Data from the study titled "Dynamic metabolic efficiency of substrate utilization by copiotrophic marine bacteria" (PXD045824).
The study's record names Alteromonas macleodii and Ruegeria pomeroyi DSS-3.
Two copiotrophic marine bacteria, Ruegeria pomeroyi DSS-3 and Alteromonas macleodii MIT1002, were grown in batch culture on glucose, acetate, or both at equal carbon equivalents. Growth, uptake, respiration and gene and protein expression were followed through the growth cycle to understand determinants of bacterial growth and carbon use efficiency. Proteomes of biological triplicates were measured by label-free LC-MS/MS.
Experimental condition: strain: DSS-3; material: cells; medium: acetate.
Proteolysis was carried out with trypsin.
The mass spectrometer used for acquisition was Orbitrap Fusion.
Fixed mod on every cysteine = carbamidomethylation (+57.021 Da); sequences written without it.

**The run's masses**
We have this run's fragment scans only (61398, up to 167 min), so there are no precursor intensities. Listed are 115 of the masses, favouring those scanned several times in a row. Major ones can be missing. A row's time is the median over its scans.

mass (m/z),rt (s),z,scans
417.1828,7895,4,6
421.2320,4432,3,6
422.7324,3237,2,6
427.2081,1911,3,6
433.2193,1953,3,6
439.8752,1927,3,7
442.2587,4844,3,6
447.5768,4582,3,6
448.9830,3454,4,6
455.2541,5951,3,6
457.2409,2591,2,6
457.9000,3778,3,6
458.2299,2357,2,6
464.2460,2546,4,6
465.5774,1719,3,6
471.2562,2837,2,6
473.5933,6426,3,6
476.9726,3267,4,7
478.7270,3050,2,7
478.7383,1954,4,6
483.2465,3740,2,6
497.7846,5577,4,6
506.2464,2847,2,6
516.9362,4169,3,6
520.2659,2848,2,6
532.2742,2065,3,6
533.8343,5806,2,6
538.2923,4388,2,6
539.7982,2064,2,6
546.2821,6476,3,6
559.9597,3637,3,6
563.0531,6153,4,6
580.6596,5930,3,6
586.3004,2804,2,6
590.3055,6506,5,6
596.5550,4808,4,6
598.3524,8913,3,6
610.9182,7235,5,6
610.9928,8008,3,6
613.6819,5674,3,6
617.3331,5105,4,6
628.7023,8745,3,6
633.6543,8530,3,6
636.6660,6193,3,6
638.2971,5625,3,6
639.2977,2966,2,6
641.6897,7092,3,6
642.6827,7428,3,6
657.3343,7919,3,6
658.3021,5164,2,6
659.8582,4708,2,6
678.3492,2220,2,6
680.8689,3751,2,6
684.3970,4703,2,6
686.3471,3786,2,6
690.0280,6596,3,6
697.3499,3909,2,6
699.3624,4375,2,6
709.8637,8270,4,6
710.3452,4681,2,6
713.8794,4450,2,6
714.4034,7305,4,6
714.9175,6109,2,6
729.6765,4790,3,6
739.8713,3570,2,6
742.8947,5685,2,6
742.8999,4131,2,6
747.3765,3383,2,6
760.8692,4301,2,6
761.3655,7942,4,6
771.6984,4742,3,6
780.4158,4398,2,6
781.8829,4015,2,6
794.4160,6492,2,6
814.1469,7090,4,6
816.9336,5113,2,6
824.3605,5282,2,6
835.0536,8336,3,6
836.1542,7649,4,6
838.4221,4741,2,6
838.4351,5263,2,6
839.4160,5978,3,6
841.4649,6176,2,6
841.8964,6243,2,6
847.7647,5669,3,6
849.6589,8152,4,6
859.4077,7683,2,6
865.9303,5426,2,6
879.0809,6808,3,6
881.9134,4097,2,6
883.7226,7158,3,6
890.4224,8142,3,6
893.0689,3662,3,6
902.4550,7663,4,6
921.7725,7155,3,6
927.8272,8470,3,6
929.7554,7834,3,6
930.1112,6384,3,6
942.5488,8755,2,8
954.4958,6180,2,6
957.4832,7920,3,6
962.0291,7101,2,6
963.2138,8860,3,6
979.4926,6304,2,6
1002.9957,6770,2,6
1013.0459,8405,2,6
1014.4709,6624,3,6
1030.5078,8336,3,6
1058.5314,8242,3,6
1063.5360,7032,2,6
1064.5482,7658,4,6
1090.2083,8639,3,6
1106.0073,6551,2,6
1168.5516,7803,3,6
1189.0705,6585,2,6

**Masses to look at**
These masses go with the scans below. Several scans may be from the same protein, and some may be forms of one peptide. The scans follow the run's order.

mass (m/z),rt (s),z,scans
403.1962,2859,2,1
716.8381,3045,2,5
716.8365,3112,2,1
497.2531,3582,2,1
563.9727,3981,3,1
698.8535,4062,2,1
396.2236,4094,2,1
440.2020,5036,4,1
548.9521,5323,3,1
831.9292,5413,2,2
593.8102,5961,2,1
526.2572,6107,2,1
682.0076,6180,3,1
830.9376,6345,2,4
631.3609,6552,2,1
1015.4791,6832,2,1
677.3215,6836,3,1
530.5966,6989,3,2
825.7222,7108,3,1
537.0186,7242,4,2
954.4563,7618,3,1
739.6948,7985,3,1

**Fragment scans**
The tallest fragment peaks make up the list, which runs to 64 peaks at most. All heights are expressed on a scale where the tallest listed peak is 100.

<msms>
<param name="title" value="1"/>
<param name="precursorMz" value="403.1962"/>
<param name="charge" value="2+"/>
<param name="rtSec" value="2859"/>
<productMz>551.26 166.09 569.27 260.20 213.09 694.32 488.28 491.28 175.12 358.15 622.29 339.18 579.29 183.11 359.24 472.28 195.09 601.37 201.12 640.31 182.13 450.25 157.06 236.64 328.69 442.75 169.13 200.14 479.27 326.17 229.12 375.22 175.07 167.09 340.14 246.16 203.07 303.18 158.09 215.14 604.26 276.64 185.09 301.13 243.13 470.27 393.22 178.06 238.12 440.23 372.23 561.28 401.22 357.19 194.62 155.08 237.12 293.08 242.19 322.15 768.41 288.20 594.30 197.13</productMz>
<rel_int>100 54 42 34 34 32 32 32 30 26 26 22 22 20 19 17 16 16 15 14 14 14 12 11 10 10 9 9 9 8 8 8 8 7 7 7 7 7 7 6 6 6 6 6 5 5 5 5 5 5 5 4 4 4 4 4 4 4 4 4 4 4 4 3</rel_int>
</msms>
What each peak is:
* 166.09 = y1
* 237.12 = y2
* 357.19 = b3
* 569.27 = b5
* 640.31 = b6
* 339.18 = b3-H2O
* 551.26 = b5-H2O
* 622.29 = b6-H2O
* 440.23 = internal ARPD
Candidate: EARPDAF
Est. probability: 90%
Source protein: Transcription antitermination protein NusB (nusB, Q5LSK4)

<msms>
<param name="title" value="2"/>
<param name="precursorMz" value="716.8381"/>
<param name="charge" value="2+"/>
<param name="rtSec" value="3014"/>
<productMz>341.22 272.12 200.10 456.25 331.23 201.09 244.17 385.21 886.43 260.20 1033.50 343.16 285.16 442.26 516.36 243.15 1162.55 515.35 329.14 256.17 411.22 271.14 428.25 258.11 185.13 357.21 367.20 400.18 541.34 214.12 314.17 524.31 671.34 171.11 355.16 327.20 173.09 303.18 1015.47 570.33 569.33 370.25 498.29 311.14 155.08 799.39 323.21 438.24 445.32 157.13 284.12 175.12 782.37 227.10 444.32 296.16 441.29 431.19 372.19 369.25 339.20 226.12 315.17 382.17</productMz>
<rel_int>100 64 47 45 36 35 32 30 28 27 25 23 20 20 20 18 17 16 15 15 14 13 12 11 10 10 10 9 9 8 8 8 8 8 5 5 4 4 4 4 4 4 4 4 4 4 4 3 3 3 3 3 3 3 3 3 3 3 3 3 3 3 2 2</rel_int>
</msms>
What each peak is:
* 244.17 = y2
* 341.22 = y3
* 442.26 = y4
* 671.34 = y6
* 799.39 = y7
* 886.43 = y8
* 1033.50 = y9
* 200.10 = b3
* 271.14 = b4
* 400.18 = b5
* 323.21 = y3-H2O
* 782.37 = y7-NH3
* 382.17 = b5-H2O
* 243.15 = a4
* 372.19 = a5
* 258.11 = internal GAE
* 296.16 = internal TPP
* 329.14 = internal AGAE
Candidate: AAGAEFSQNDTPPK
Est. probability: 99%
Source protein: Transcription antitermination protein NusB (nusB, Q5LSK4)

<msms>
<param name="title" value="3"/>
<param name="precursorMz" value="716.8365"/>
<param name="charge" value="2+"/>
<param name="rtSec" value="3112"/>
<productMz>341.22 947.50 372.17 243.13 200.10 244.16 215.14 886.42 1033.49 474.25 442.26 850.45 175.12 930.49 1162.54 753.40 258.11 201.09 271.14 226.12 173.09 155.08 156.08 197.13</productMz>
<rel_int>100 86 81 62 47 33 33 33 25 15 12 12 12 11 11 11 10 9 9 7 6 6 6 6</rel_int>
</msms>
Same precursor as scan 2, but 2 min later. The peaks in common include scan 2's b3, b4, y2, y3, y4, y8 and y9.
What each peak is:
* 244.16 = y2
* 341.22 = y3
* 442.26 = y4
* 886.42 = y8
* 1033.49 = y9
* 1162.54 = y10
* 200.10 = b3
* 271.14 = b4
* 173.09 = internal AE-CO
* 201.09 = internal AE
* 258.11 = internal GAE
Candidate: AAGAEFSQNDTPPK
Est. probability: 99%
Source protein: Transcription antitermination protein NusB (nusB, Q5LSK4)
Likely also present: IEEIPPHNINQK (2+), giving b2 243.13, b3 372.17, y6 753.40, y7 850.45, y8 947.50

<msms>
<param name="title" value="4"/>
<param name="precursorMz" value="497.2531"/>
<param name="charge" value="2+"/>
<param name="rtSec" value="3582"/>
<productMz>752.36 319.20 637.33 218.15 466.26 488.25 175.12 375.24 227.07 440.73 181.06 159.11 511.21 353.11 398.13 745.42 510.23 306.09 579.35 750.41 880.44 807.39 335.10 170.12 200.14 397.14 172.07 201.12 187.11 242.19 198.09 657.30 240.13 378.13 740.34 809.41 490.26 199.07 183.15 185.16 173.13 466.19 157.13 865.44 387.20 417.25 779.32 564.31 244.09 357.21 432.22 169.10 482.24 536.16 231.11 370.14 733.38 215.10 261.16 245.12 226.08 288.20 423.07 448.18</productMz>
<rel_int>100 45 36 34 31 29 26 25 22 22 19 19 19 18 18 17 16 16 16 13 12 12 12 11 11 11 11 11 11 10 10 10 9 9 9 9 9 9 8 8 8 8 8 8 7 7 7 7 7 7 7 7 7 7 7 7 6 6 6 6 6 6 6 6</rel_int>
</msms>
What each peak is:
* 218.15 = y2
* 319.20 = y3
* 466.26 = y4
* 579.35 = y5
* 750.41 = y7
* 865.44 = y8
* 244.09 = b2
* 200.14 = y2-H2O
* 201.12 = y2-NH3
* 733.38 = y7-NH3
* 226.08 = b2-H2O
* 227.07 = b2-NH3
* 397.14 = b4-H2O
* 398.13 = b4-NH3
* 510.23 = b5-H2O
* 511.21 = b5-NH3
* 657.30 = b6-H2O
* 488.25 = p-H2O++
Candidate: QDGNLFTAK
Est. probability: 99%
Source protein: Lipoprotein, putative (SPO3094, Q5LNV9)

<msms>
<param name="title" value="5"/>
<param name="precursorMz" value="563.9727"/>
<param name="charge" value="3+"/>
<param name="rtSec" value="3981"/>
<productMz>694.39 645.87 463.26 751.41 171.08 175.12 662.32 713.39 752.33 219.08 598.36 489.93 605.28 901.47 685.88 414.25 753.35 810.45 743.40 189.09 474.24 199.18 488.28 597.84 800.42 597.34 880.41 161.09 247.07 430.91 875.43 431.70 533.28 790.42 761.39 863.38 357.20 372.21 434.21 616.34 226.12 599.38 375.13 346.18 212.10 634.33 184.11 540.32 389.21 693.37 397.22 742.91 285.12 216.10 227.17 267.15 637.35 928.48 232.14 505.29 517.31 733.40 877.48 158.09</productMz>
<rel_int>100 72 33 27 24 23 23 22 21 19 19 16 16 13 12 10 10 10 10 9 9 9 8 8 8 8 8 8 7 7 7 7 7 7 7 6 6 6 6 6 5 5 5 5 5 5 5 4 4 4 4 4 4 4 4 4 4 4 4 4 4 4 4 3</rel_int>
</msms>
What each peak is:
* 175.12 = y1
* 414.25 = y4
* 598.36 = y6
* 713.39 = y7
* 357.20 = y7++
* 810.45 = y8
* 540.32 = y10++
* 597.34 = y11++
* 645.87 = y12++
* 694.39 = y13++
* 463.26 = y13+++
* 751.41 = y14++
* 189.09 = b2
* 158.09 = y1-NH3
* 397.22 = y4-NH3
* 637.35 = y12-NH3++
* 685.88 = y13-NH3++
* 742.91 = y14-NH3++
* 171.08 = b2-H2O
* 285.12 = b3-H2O
* 161.09 = a2
* 184.11 = internal NP-CO
* 212.10 = internal NP
* 216.10 = internal TN
* 693.37 = internal PNLRPD
* 597.84 = y11++ iso1
Candidate: STNPPNLRPDLAPAAR
Est. probability: 99%
Source protein: Ribosomal protein uS12 methylthiotransferase RimO (rimO, Q5LUV8)

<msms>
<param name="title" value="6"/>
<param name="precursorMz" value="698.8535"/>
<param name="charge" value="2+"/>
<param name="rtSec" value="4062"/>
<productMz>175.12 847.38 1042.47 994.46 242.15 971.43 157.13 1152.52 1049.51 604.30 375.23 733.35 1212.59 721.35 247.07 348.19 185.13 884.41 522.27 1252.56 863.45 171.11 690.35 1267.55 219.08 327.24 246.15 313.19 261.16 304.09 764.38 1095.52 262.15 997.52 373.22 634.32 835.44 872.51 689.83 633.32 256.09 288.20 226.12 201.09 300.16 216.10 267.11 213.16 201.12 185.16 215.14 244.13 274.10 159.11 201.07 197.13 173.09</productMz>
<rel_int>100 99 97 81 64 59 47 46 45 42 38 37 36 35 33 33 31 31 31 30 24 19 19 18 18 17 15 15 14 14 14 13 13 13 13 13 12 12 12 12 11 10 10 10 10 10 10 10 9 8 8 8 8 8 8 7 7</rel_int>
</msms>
What each peak is:
* 261.16 = y2
* 348.19 = y3
* 633.32 = b5
* 764.38 = b6
* 863.45 = b7
* 1049.51 = b9
* 244.13 = y2-NH3
* 689.83 = p-H2O++
Candidate: YRLEAMVADSNK
Est. probability: 50%
Other candidates: other 50%
Source protein: Lipoprotein, putative (SPO3094, Q5LNV9), if the peptide is right
Likely also present: MDGTFNENDLSR (2+), giving y1 175.12, b2 247.07, y2 262.15, b3 304.09, y3 375.23, y5 604.30, y6 733.35, y7 847.38, y8 994.46, y10 1152.52, y11 1267.55

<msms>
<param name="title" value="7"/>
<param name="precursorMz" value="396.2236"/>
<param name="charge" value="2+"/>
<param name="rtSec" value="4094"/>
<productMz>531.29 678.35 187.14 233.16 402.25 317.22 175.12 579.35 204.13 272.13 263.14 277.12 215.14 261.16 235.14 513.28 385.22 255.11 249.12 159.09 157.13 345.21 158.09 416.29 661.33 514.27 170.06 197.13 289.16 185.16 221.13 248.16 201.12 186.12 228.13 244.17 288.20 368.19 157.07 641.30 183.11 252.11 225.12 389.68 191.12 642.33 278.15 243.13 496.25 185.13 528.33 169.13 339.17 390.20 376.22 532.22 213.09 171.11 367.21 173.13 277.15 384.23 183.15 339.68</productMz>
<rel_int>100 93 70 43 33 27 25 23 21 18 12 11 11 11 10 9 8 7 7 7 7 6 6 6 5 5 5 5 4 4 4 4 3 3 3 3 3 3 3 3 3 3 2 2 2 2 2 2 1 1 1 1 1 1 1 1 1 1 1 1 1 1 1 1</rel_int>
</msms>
What each peak is:
* 175.12 = y1
* 288.20 = y2
* 531.29 = y5
* 678.35 = y6
* 339.68 = y6++
* 261.16 = b2
* 158.09 = y1-NH3
* 513.28 = y5-H2O
* 661.33 = y6-NH3
* 233.16 = a2
* 157.13 = internal AI-CO
* 185.13 = internal AI
Candidate: LFGDAIR
Est. probability: 20%
Other candidates: LFGDALR 5%; other 75%
The sequence fits with Ile and with Leu.
Source protein: Lipoprotein, putative (SPO3094, Q5LNV9), if the peptide is right

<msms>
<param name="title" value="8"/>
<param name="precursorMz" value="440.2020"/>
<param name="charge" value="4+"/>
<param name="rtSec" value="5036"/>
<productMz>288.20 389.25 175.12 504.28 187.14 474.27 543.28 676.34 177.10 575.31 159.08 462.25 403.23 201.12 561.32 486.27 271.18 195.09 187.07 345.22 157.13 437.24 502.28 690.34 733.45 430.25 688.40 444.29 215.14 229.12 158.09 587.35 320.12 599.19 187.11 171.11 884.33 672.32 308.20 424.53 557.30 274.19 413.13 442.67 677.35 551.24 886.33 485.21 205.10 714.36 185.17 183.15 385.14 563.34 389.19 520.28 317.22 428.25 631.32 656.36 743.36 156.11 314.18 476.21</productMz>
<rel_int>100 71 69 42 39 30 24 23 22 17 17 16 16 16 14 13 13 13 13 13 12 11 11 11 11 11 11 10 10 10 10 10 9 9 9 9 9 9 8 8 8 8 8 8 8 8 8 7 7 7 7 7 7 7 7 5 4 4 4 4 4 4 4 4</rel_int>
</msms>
What each peak is: no assignments
Candidate: no reliable match

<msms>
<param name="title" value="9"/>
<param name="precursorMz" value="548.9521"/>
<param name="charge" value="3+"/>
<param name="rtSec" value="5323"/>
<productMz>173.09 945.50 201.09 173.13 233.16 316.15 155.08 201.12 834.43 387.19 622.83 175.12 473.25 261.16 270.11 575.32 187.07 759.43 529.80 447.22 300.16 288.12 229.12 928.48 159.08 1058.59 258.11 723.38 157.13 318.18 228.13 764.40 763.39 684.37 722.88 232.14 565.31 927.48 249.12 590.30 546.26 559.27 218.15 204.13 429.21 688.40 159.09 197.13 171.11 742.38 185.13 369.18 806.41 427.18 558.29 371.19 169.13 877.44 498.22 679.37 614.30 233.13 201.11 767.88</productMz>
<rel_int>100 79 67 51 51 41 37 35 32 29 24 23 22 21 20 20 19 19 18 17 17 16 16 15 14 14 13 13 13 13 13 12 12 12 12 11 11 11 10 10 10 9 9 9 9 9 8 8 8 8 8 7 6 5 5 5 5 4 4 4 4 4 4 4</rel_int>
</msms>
What each peak is:
* 204.13 = y2
* 318.18 = y3
* 447.22 = y4
* 575.32 = y5
* 688.40 = y6
* 759.43 = y7
* 945.50 = y9
* 473.25 = y9++
* 1058.59 = y10
* 529.80 = y10++
* 565.31 = y11++
* 622.83 = y12++
* 679.37 = y13++
* 722.88 = y14++
* 201.09 = b2
* 288.12 = b3
* 429.21 = y4-H2O
* 558.29 = y5-NH3
* 927.48 = y9-H2O
* 928.48 = y9-NH3
* 270.11 = b3-H2O
* 498.22 = b5-H2O
* 173.09 = a2
* 157.13 = internal AI-CO
* 159.08 = internal DA-CO
* 171.11 = internal IG
* 173.13 = internal SL-CO
* 185.13 = internal AI
* 187.07 = internal DA
* 201.12 = internal SL
* 229.12 = internal LD
* 258.11 = internal GEA
* 300.16 = internal LDA
* 316.15 = internal SLD
* 371.19 = internal AIGE
* 387.19 = internal SLDA
* 723.38 = y14++ iso1
Candidate: AESLDAIGEALKENGK
Est. probability: 99%
Source protein: Ribosomal protein uS12 methylthiotransferase RimO (rimO, Q5LUV8)

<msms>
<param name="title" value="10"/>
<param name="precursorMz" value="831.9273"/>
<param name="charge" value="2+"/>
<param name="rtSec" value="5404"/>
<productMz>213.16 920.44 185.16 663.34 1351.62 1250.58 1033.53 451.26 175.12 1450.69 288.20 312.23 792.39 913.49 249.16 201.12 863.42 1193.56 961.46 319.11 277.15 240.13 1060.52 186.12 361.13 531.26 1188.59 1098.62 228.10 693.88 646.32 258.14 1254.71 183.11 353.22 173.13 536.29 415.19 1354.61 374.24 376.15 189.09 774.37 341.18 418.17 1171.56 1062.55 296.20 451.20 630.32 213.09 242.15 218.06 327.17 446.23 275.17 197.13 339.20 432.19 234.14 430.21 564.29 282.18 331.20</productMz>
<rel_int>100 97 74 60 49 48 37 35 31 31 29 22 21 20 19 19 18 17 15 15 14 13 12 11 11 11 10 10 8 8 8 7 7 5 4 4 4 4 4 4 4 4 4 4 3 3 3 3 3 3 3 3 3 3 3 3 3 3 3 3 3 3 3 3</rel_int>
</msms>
What each peak is:
* 175.12 = y1
* 288.20 = y2
* 451.26 = y3
* 663.34 = y5
* 792.39 = y6
* 863.42 = y7
* 920.44 = y8
* 1033.53 = y9
* 1193.56 = y10
* 1250.58 = y11
* 1351.62 = y12
* 1450.69 = y13
* 213.16 = b2
* 312.23 = b3
* 630.32 = b6
* 646.32 = y5-NH3
* 774.37 = y6-H2O
* 185.16 = a2
* 173.13 = internal VT-CO
* 183.11 = internal VT-H2O
* 201.12 = internal VT
* 213.09 = internal PD
* 218.06 = internal GC
* 240.13 = internal VTG-H2O
* 242.15 = internal LGA
* 249.16 = internal YI-CO
* 258.14 = internal VTG
* 277.15 = internal YI
* 319.11 = internal TGC
* 376.15 = internal PDY
* 418.17 = internal VTGC
* 432.19 = internal TGCL
Candidate: VIVTGCLGAEPDYIR
Est. probability: 99%
Source protein: Ribosomal protein uS12 methylthiotransferase RimO (rimO, Q5LUV8)
Likely also present: TSGDIQVEGSVEGDIR (2+), giving b2 189.09, b4 361.13, y9 961.46, y10 1060.52, y11 1188.59

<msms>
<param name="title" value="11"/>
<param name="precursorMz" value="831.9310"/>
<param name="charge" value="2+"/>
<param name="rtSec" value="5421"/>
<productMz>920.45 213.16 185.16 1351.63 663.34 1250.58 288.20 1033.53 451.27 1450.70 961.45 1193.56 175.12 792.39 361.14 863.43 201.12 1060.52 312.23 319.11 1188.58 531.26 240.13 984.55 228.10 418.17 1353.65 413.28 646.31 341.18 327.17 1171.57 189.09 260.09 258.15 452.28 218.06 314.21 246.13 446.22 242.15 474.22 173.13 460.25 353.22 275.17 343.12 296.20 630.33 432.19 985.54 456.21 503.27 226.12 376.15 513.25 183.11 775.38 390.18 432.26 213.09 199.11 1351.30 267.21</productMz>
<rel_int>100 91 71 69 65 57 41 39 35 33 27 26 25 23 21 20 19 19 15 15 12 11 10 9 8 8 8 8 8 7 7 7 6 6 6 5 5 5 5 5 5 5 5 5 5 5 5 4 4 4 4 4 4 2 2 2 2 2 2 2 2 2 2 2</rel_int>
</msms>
The same precursor as scan 10 and at about the same time. The peaks in common include scan 10's y6, y7, y8, y9, y10, y11, y12 and y13.
What each peak is:
* 175.12 = y1
* 288.20 = y2
* 451.27 = y3
* 663.34 = y5
* 792.39 = y6
* 863.43 = y7
* 920.45 = y8
* 1033.53 = y9
* 1193.56 = y10
* 1250.58 = y11
* 1351.63 = y12
* 1450.70 = y13
* 213.16 = b2
* 312.23 = b3
* 413.28 = b4
* 630.33 = b6
* 646.31 = y5-NH3
* 185.16 = a2
* 173.13 = internal VT-CO
* 183.11 = internal VT-H2O
* 201.12 = internal VT
* 213.09 = internal PD
* 218.06 = internal GC
* 240.13 = internal VTG-H2O
* 242.15 = internal LGA
* 258.15 = internal VTG
* 296.20 = internal IVT-H2O
* 314.21 = internal IVT
* 319.11 = internal TGC
* 376.15 = internal PDY
* 418.17 = internal VTGC
* 432.19 = internal TGCL
Candidate: VIVTGCLGAEPDYIR
Est. probability: 99%
Source protein: Ribosomal protein uS12 methylthiotransferase RimO (rimO, Q5LUV8)
Likely also present: TSGDIQVEGSVEGDIR (2+), giving b2 189.09, b4 361.14, y4 460.25, b5 474.22, y9 961.45, y10 1060.52, y11 1188.58

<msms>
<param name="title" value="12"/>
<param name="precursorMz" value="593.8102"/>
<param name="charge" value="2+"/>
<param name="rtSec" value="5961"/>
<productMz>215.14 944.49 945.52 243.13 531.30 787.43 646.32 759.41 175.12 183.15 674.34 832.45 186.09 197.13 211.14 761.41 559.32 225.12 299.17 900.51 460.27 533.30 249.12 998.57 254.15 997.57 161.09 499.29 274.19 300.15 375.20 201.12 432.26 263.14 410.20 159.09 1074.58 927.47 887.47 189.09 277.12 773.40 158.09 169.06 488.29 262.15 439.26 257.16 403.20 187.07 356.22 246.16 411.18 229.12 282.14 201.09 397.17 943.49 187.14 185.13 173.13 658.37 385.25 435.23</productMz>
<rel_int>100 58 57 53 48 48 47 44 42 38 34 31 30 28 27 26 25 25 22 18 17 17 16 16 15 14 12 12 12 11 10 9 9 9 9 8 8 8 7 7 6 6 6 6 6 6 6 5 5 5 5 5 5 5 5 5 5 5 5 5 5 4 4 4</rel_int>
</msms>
What each peak is:
* 175.12 = y1
* 274.19 = y2
* 460.27 = y3
* 531.30 = y4
* 759.41 = y6
* 887.47 = y7
* 944.49 = y8
* 243.13 = b2
* 300.15 = b3
* 158.09 = y1-NH3
* 257.16 = y2-NH3
* 435.23 = y7-H2O++
* 927.47 = y8-NH3
* 225.12 = b2-H2O
* 282.14 = b3-H2O
* 410.20 = b4-H2O
* 411.18 = b4-NH3
* 215.14 = a2
* 186.09 = internal GQ
* 187.07 = internal DA
* 201.12 = internal LD-CO
* 229.12 = internal LD
* 299.17 = internal LGQ
* 159.09 = imm(W)
Candidate: ELGQLDAWVR
Est. probability: 90%
Source protein: Ribosomal protein uS12 methylthiotransferase RimO (rimO, Q5LUV8)
Likely also present: TSPLLDALAER (2+), giving b2 189.09, y3 375.20, y4 488.29, y5 559.32, y6 674.34, y7 787.43, y8 900.51, y9 997.57

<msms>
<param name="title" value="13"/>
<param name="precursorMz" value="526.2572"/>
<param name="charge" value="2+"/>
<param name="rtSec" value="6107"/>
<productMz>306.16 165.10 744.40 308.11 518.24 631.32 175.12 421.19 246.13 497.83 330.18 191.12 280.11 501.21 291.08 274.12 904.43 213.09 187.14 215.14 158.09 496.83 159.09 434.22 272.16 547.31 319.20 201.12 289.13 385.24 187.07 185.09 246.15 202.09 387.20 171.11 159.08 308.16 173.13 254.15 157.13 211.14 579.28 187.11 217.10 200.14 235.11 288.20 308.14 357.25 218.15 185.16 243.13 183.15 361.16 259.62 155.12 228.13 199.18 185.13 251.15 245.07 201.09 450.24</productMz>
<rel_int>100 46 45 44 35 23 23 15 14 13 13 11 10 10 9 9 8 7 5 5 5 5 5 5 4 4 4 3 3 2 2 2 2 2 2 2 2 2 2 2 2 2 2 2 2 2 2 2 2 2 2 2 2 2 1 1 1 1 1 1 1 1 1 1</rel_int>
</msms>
What each peak is:
* 175.12 = y1
* 306.16 = y2
* 518.24 = y4
* 259.62 = y4++
* 744.40 = y6
* 904.43 = y7
* 308.11 = b2
* 421.19 = b3
* 631.32 = b5
* 158.09 = y1-NH3
* 289.13 = y2-NH3
* 501.21 = y4-NH3
* 280.11 = a2
* 183.15 = internal IP-CO
* 185.09 = internal PD-CO
* 211.14 = internal IP
* 213.09 = internal PD
* 246.13 = internal CI-CO
* 274.12 = internal CI
* 387.20 = internal CII
Candidate: FCIIPDMR
Est. probability: 99%
Source protein: Ribosomal protein uS12 methylthiotransferase RimO (rimO, Q5LUV8)

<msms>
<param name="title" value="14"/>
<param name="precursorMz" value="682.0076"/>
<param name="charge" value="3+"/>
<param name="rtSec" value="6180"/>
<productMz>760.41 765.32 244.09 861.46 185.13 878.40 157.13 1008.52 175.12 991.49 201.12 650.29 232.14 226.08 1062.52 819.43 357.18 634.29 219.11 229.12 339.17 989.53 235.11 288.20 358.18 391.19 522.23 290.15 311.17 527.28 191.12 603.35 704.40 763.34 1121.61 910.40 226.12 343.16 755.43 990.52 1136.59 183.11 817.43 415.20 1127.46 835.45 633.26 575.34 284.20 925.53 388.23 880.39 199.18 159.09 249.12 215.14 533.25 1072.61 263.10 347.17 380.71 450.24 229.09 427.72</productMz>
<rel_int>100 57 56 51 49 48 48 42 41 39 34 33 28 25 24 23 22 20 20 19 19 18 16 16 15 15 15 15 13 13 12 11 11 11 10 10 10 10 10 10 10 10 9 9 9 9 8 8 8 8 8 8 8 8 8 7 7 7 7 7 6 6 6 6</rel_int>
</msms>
What each peak is:
* 175.12 = y1
* 290.15 = y2
* 391.19 = y3
* 522.23 = y4
* 650.29 = y5
* 765.32 = y6
* 878.40 = y7
* 991.49 = y8
* 1062.52 = y9
* 185.13 = b2
* 284.20 = b3
* 527.28 = b6
* 633.26 = y5-NH3
* 157.13 = a2
* 244.09 = internal GDA
* 343.16 = internal VGDA
Candidate: ALVGDAVNNQALIDQMTDR
Est. probability: 99%
Source protein: Transcription antitermination protein NusB (nusB, Q5LSK4)

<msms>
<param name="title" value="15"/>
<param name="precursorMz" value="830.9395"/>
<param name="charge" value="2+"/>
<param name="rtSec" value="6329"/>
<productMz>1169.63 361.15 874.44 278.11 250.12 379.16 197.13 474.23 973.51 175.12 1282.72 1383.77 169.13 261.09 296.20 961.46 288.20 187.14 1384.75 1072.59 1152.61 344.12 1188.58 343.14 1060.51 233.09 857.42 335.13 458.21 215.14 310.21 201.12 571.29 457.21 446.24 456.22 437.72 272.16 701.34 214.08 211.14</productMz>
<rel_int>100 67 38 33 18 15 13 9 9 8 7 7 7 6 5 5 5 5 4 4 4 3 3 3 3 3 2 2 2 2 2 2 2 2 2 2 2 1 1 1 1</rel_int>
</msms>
What each peak is:
* 175.12 = y1
* 874.44 = y7
* 437.72 = y7++
* 973.51 = y8
* 1072.59 = y9
* 1169.63 = y10
* 1282.72 = y11
* 1383.77 = y12
* 278.11 = b2
* 379.16 = b3
* 857.42 = y7-NH3
* 1152.61 = y10-NH3
* 261.09 = b2-NH3
* 361.15 = b3-H2O
* 474.23 = b4-H2O
* 571.29 = b5-H2O
* 250.12 = a2
* 169.13 = internal PV-CO
* 187.14 = internal TL-CO
* 197.13 = internal PV
* 211.14 = internal LP
* 215.14 = internal TL
* 296.20 = internal PVV
* 310.21 = internal LPV
* 458.21 = internal PMTQ
Candidate: NYTLPVVPMTQIER
Est. probability: 98%
Source protein: Lipoprotein, putative (SPO3094, Q5LNV9)

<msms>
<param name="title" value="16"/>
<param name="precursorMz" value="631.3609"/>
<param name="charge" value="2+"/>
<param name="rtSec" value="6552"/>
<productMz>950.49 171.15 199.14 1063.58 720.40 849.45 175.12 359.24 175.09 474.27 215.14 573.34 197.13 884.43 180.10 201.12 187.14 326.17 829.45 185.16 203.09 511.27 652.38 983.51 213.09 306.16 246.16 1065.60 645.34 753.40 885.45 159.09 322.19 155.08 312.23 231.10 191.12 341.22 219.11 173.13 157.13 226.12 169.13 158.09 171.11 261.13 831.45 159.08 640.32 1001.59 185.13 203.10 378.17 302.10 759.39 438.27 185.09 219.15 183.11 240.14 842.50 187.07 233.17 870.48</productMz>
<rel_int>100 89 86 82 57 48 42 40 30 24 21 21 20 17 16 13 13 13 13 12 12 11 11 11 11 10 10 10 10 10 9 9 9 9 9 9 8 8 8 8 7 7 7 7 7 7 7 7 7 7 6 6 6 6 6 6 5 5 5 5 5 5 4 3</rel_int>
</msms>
What each peak is:
* 175.12 = y1
* 246.16 = y2
* 359.24 = y3
* 474.27 = y4
* 573.34 = y5
* 720.40 = y6
* 849.45 = y7
* 950.49 = y8
* 1063.58 = y9
* 199.14 = b2
* 312.23 = b3
* 158.09 = y1-NH3
* 171.15 = a2
* 157.13 = internal IA-CO
* 185.13 = internal IA
* 187.14 = internal IT-CO
* 197.13 = internal IT-H2O
* 203.10 = internal TE-CO
* 213.09 = internal TE-H2O
* 215.14 = internal IT
* 231.10 = internal TE
* 378.17 = internal TEF
Candidate: VVITEFVDIAR
Est. probability: 99%
Source protein: Transcription antitermination protein NusB (nusB, Q5LSK4)
Likely also present: AMADDYGALVMLEHAGAR (3+), giving b2 203.09, y5 511.27, y6 640.32, y7 753.40, y9 983.51

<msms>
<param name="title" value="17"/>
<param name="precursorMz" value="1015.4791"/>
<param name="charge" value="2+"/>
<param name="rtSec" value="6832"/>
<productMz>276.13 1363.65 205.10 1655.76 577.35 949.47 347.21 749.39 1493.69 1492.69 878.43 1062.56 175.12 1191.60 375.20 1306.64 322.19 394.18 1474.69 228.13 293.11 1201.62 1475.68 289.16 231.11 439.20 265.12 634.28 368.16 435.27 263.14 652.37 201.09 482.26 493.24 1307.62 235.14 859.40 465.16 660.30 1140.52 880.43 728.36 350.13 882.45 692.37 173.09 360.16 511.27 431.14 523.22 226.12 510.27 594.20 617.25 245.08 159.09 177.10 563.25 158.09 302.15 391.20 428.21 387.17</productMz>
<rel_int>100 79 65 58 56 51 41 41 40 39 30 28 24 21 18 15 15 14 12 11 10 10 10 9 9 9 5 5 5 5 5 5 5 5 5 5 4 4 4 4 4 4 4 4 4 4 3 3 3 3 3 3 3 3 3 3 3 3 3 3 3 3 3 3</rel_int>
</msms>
What each peak is:
* 175.12 = y1
* 322.19 = y2
* 435.27 = y3
* 577.35 = y5
* 692.37 = y6
* 749.39 = y7
* 878.43 = y8
* 949.47 = y9
* 1062.56 = y10
* 1191.60 = y11
* 1306.64 = y12
* 1363.65 = y13
* 1492.69 = y14
* 1655.76 = y15
* 205.10 = b2
* 276.13 = b3
* 375.20 = b4
* 158.09 = y1-NH3
* 1475.68 = y14-NH3
* 177.10 = a2
* 347.21 = a4
* 173.09 = internal AE-CO
* 201.09 = internal AE
* 228.13 = internal GAV
* 235.14 = internal VY-CO
* 245.08 = internal DE
* 263.14 = internal VY
* 265.12 = internal YE-CO
* 293.11 = internal YE
* 350.13 = internal YEG
* 391.20 = internal GAVY
* 431.14 = internal EGDE
* 465.16 = internal YEGD
* 1493.69 = y14 iso1
Candidate: FGAVYEGDELAEGDAALFR
Est. probability: 99%
Source protein: Transcription antitermination protein NusB (nusB, Q5LSK4)

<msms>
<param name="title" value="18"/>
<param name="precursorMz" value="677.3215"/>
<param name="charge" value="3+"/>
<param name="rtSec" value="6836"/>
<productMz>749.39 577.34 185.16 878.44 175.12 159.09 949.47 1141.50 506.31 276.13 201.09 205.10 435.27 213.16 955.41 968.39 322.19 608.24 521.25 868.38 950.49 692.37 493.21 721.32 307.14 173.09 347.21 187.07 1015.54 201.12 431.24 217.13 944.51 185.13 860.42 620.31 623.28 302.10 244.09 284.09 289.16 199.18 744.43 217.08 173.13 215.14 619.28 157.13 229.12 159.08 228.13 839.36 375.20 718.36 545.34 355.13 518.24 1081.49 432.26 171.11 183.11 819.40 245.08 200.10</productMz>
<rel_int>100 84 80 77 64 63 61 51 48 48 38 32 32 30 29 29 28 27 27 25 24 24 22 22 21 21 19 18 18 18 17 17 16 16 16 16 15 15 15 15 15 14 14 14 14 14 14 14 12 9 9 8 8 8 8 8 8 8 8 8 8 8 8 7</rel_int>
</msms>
Same neutral mass as scan 17, at another charge and at about the same time. Recurring here: scan 17's y1, y2, y3, y5, y6, y7, y8 and y9.
What each peak is:
* 175.12 = y1
* 322.19 = y2
* 435.27 = y3
* 506.31 = y4
* 577.34 = y5
* 692.37 = y6
* 749.39 = y7
* 878.44 = y8
* 949.47 = y9
* 205.10 = b2
* 276.13 = b3
* 375.20 = b4
* 839.36 = b8
* 968.39 = b9
* 1081.49 = b10
* 860.42 = y8-H2O
* 347.21 = a4
* 157.13 = internal LA-CO
* 159.08 = internal EG-CO
* 171.11 = internal AV
* 173.09 = internal AE-CO
* 185.13 = internal LA
* 187.07 = internal EG
* 201.09 = internal AE
* 217.08 = internal DE-CO
* 228.13 = internal GAV
* 244.09 = internal GDA
* 245.08 = internal DE
* 284.09 = internal EGD-H2O
* 302.10 = internal EGD
Candidate: FGAVYEGDELAEGDAALFR
Est. probability: 99%
Source protein: Transcription antitermination protein NusB (nusB, Q5LSK4)

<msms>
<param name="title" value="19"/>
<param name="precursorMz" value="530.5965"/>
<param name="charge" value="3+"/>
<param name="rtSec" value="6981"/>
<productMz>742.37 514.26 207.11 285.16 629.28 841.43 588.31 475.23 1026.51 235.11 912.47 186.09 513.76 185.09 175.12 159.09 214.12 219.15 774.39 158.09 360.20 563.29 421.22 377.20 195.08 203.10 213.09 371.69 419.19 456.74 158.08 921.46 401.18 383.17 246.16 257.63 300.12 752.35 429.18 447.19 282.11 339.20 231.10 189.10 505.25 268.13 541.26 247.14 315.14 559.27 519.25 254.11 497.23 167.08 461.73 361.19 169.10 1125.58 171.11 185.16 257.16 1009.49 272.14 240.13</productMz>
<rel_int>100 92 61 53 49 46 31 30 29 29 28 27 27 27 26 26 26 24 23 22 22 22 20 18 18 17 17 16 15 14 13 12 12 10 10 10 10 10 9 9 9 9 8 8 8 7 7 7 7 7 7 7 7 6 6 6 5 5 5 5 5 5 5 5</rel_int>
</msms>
What each peak is:
* 175.12 = y1
* 246.16 = y2
* 377.20 = y3
* 189.10 = y3++
* 514.26 = y4
* 257.63 = y4++
* 629.28 = y5
* 315.14 = y5++
* 742.37 = y6
* 371.69 = y6++
* 841.43 = y7
* 421.22 = y7++
* 912.47 = y8
* 456.74 = y8++
* 1026.51 = y9
* 513.76 = y9++
* 1125.58 = y10
* 563.29 = y10++
* 231.10 = b2
* 158.09 = y1-NH3
* 497.23 = y4-NH3
* 1009.49 = y9-NH3
* 505.25 = y9-NH3++
* 213.09 = b2-H2O
* 300.12 = b3-H2O
* 447.19 = b4-H2O
* 203.10 = a2
* 171.11 = internal AV
* 186.09 = internal NA
* 207.11 = internal SF-CO
* 214.12 = internal VN
* 219.15 = internal FV-CO
* 235.11 = internal SF
* 247.14 = internal FV
* 285.16 = internal VNA
* 361.19 = internal FVN
Candidate: ETSFVNAVLDHMAR
Est. probability: 99%
Source protein: Transcription antitermination protein NusB (nusB, Q5LSK4)

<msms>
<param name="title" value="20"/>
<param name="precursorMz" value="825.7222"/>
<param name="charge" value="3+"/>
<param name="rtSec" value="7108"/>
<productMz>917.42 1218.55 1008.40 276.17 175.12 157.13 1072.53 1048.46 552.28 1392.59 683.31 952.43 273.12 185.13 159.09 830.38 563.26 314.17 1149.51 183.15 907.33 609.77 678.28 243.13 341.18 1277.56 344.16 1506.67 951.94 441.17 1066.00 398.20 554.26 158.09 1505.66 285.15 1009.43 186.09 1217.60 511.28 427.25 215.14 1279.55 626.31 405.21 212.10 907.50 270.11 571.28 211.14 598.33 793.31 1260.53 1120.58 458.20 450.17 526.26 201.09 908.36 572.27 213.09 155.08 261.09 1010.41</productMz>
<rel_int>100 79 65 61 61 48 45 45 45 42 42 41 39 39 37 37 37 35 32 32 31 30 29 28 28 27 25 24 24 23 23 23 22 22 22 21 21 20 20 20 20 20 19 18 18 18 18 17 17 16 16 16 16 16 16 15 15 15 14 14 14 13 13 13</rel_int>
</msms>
What each peak is: no assignments
Candidate: unknown
Some peaks fit a peptide that may have been co-isolated: ASNANLGPDKLDQTMSFMFETR (3+), giving y1 175.12, b3 273.12, y2 276.17, b4 344.16, y3 405.21, b5 458.20, y4 552.28, b6 571.28, y5 683.31, y7 917.42, y8 1048.46, y9 1149.51, y10 1277.56, y11 1392.59

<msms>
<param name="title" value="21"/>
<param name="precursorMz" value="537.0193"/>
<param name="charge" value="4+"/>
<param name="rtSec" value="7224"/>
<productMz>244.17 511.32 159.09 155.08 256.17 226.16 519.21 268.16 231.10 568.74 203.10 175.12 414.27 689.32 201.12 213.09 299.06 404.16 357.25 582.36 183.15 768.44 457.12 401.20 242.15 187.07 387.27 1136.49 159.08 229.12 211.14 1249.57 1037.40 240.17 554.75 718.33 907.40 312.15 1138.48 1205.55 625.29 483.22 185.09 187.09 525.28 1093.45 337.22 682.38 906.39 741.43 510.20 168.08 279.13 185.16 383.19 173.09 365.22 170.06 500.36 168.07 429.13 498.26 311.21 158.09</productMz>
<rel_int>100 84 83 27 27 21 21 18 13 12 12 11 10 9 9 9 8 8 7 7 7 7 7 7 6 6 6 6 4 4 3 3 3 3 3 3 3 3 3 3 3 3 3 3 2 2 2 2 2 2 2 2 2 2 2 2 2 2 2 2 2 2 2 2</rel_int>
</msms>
What each peak is: no assignments
Candidate: not identified

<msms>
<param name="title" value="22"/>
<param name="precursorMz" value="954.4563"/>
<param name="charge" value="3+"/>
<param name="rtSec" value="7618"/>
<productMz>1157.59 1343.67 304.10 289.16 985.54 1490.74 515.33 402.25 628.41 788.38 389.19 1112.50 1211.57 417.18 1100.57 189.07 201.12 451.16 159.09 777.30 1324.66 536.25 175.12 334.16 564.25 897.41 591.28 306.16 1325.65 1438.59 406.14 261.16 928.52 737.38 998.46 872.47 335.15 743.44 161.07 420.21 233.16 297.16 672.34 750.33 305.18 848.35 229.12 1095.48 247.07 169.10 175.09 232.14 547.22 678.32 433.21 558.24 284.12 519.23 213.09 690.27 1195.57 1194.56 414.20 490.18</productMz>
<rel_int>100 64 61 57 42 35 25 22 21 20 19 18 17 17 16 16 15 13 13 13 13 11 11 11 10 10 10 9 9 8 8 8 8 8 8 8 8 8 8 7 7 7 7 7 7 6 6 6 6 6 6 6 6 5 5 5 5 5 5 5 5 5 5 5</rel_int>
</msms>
What each peak is:
* 305.18 = y3
* 420.21 = y4
* 737.38 = y7
* 897.41 = y8
* 998.46 = y9
* 1112.50 = y10
* 1211.57 = y11
* 1324.66 = y12
* 591.28 = b6
* 201.12 = y2-NH3
* 1095.48 = y10-NH3
Candidate: AEGYGISPDYAGADAVIVNTCGFLDSAK
Est. probability: 90%
Source protein: Ribosomal protein uS12 methylthiotransferase RimO (rimO, Q5LUV8)

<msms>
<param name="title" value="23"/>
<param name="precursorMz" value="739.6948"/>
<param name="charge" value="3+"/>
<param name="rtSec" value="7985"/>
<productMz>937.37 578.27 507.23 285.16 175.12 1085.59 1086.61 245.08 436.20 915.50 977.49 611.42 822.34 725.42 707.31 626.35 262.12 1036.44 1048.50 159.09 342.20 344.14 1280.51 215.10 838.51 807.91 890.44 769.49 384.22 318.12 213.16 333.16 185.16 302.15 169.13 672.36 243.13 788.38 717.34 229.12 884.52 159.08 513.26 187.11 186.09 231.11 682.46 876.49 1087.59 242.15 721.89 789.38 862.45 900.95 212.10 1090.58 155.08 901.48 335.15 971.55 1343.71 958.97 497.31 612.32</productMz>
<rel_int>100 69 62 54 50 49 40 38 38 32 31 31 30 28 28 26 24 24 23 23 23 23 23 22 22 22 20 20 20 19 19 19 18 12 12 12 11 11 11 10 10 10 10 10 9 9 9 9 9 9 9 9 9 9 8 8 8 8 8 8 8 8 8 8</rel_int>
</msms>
What each peak is:
* 175.12 = y1
* 335.15 = y2
* 436.20 = y3
* 507.23 = y4
* 578.27 = y5
* 707.31 = y6
* 822.34 = y7
* 937.37 = y8
* 1036.44 = y9
* 1280.51 = y11
* 285.16 = b3
* 384.22 = b4
* 497.31 = b5
* 626.35 = b6
* 725.42 = b7
* 838.51 = b8
* 318.12 = y2-NH3
* 185.16 = internal VI-CO
* 186.09 = internal GQ
* 187.11 = internal VD-CO
* 213.16 = internal VI
* 215.10 = internal VD
* 229.12 = internal EV
* 243.13 = internal IE
* 245.08 = internal DE
* 342.20 = internal VIE
* 344.14 = internal VDE
Candidate: VGQVIEVIVDEVDDEAATCR
Est. probability: 99%
Source protein: Ribosomal protein uS12 methylthiotransferase RimO (rimO, Q5LUV8)

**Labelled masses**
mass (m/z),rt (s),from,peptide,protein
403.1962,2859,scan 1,EARPDAF,nusB
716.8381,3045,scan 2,AAGAEFSQNDTPPK,nusB
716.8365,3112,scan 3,AAGAEFSQNDTPPK,nusB
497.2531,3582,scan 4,QDGNLFTAK,"Lipoprotein, putative (Q5LNV9)"
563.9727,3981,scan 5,STNPPNLRPDLAPAAR,rimO
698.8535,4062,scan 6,YRLEAMVADSNK (only a guess),"Lipoprotein, putative (Q5LNV9), if the peptide is right"
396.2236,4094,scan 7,LFGDAIR (only a guess),"Lipoprotein, putative (Q5LNV9), if the peptide is right"
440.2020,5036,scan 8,unknown,-
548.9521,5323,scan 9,AESLDAIGEALKENGK,rimO
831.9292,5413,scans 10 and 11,VIVTGCLGAEPDYIR,rimO
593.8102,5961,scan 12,ELGQLDAWVR,rimO
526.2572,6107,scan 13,FCIIPDMR,rimO
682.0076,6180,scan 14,ALVGDAVNNQALIDQMTDR,nusB
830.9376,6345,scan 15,NYTLPVVPMTQIER,"Lipoprotein, putative (Q5LNV9)"
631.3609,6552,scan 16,VVITEFVDIAR,nusB
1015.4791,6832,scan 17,FGAVYEGDELAEGDAALFR,nusB
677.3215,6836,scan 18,FGAVYEGDELAEGDAALFR,nusB
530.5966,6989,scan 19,ETSFVNAVLDHMAR,nusB
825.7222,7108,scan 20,unknown,-
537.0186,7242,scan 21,unknown,-
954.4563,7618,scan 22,AEGYGISPDYAGADAVIVNTCGFLDSAK,rimO
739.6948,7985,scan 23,VGQVIEVIVDEVDDEAATCR,rimO

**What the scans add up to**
- Scans 1, 2, 3, 14, 16, 17, 18 and 19: 6 peptides of Transcription antitermination protein NusB (nusB, Q5LSK4). These scans cover residues 50-87, 108-132 and 140-160 of its 160 residues.
- Scans 4 and 15: 2 peptides of Lipoprotein, putative (SPO3094, Q5LNV9). These scans cover residues 201-209 and 221-234 of its 282 residues. Scans 6 and 7 may belong here too.
- Scans 5, 9, 10, 11, 12, 13, 22 and 23: 7 peptides of Ribosomal protein uS12 methylthiotransferase RimO (rimO, Q5LUV8). These scans cover residues 5-20, 56-114, 178-185, 247-256 and 403-422 of its 466 residues.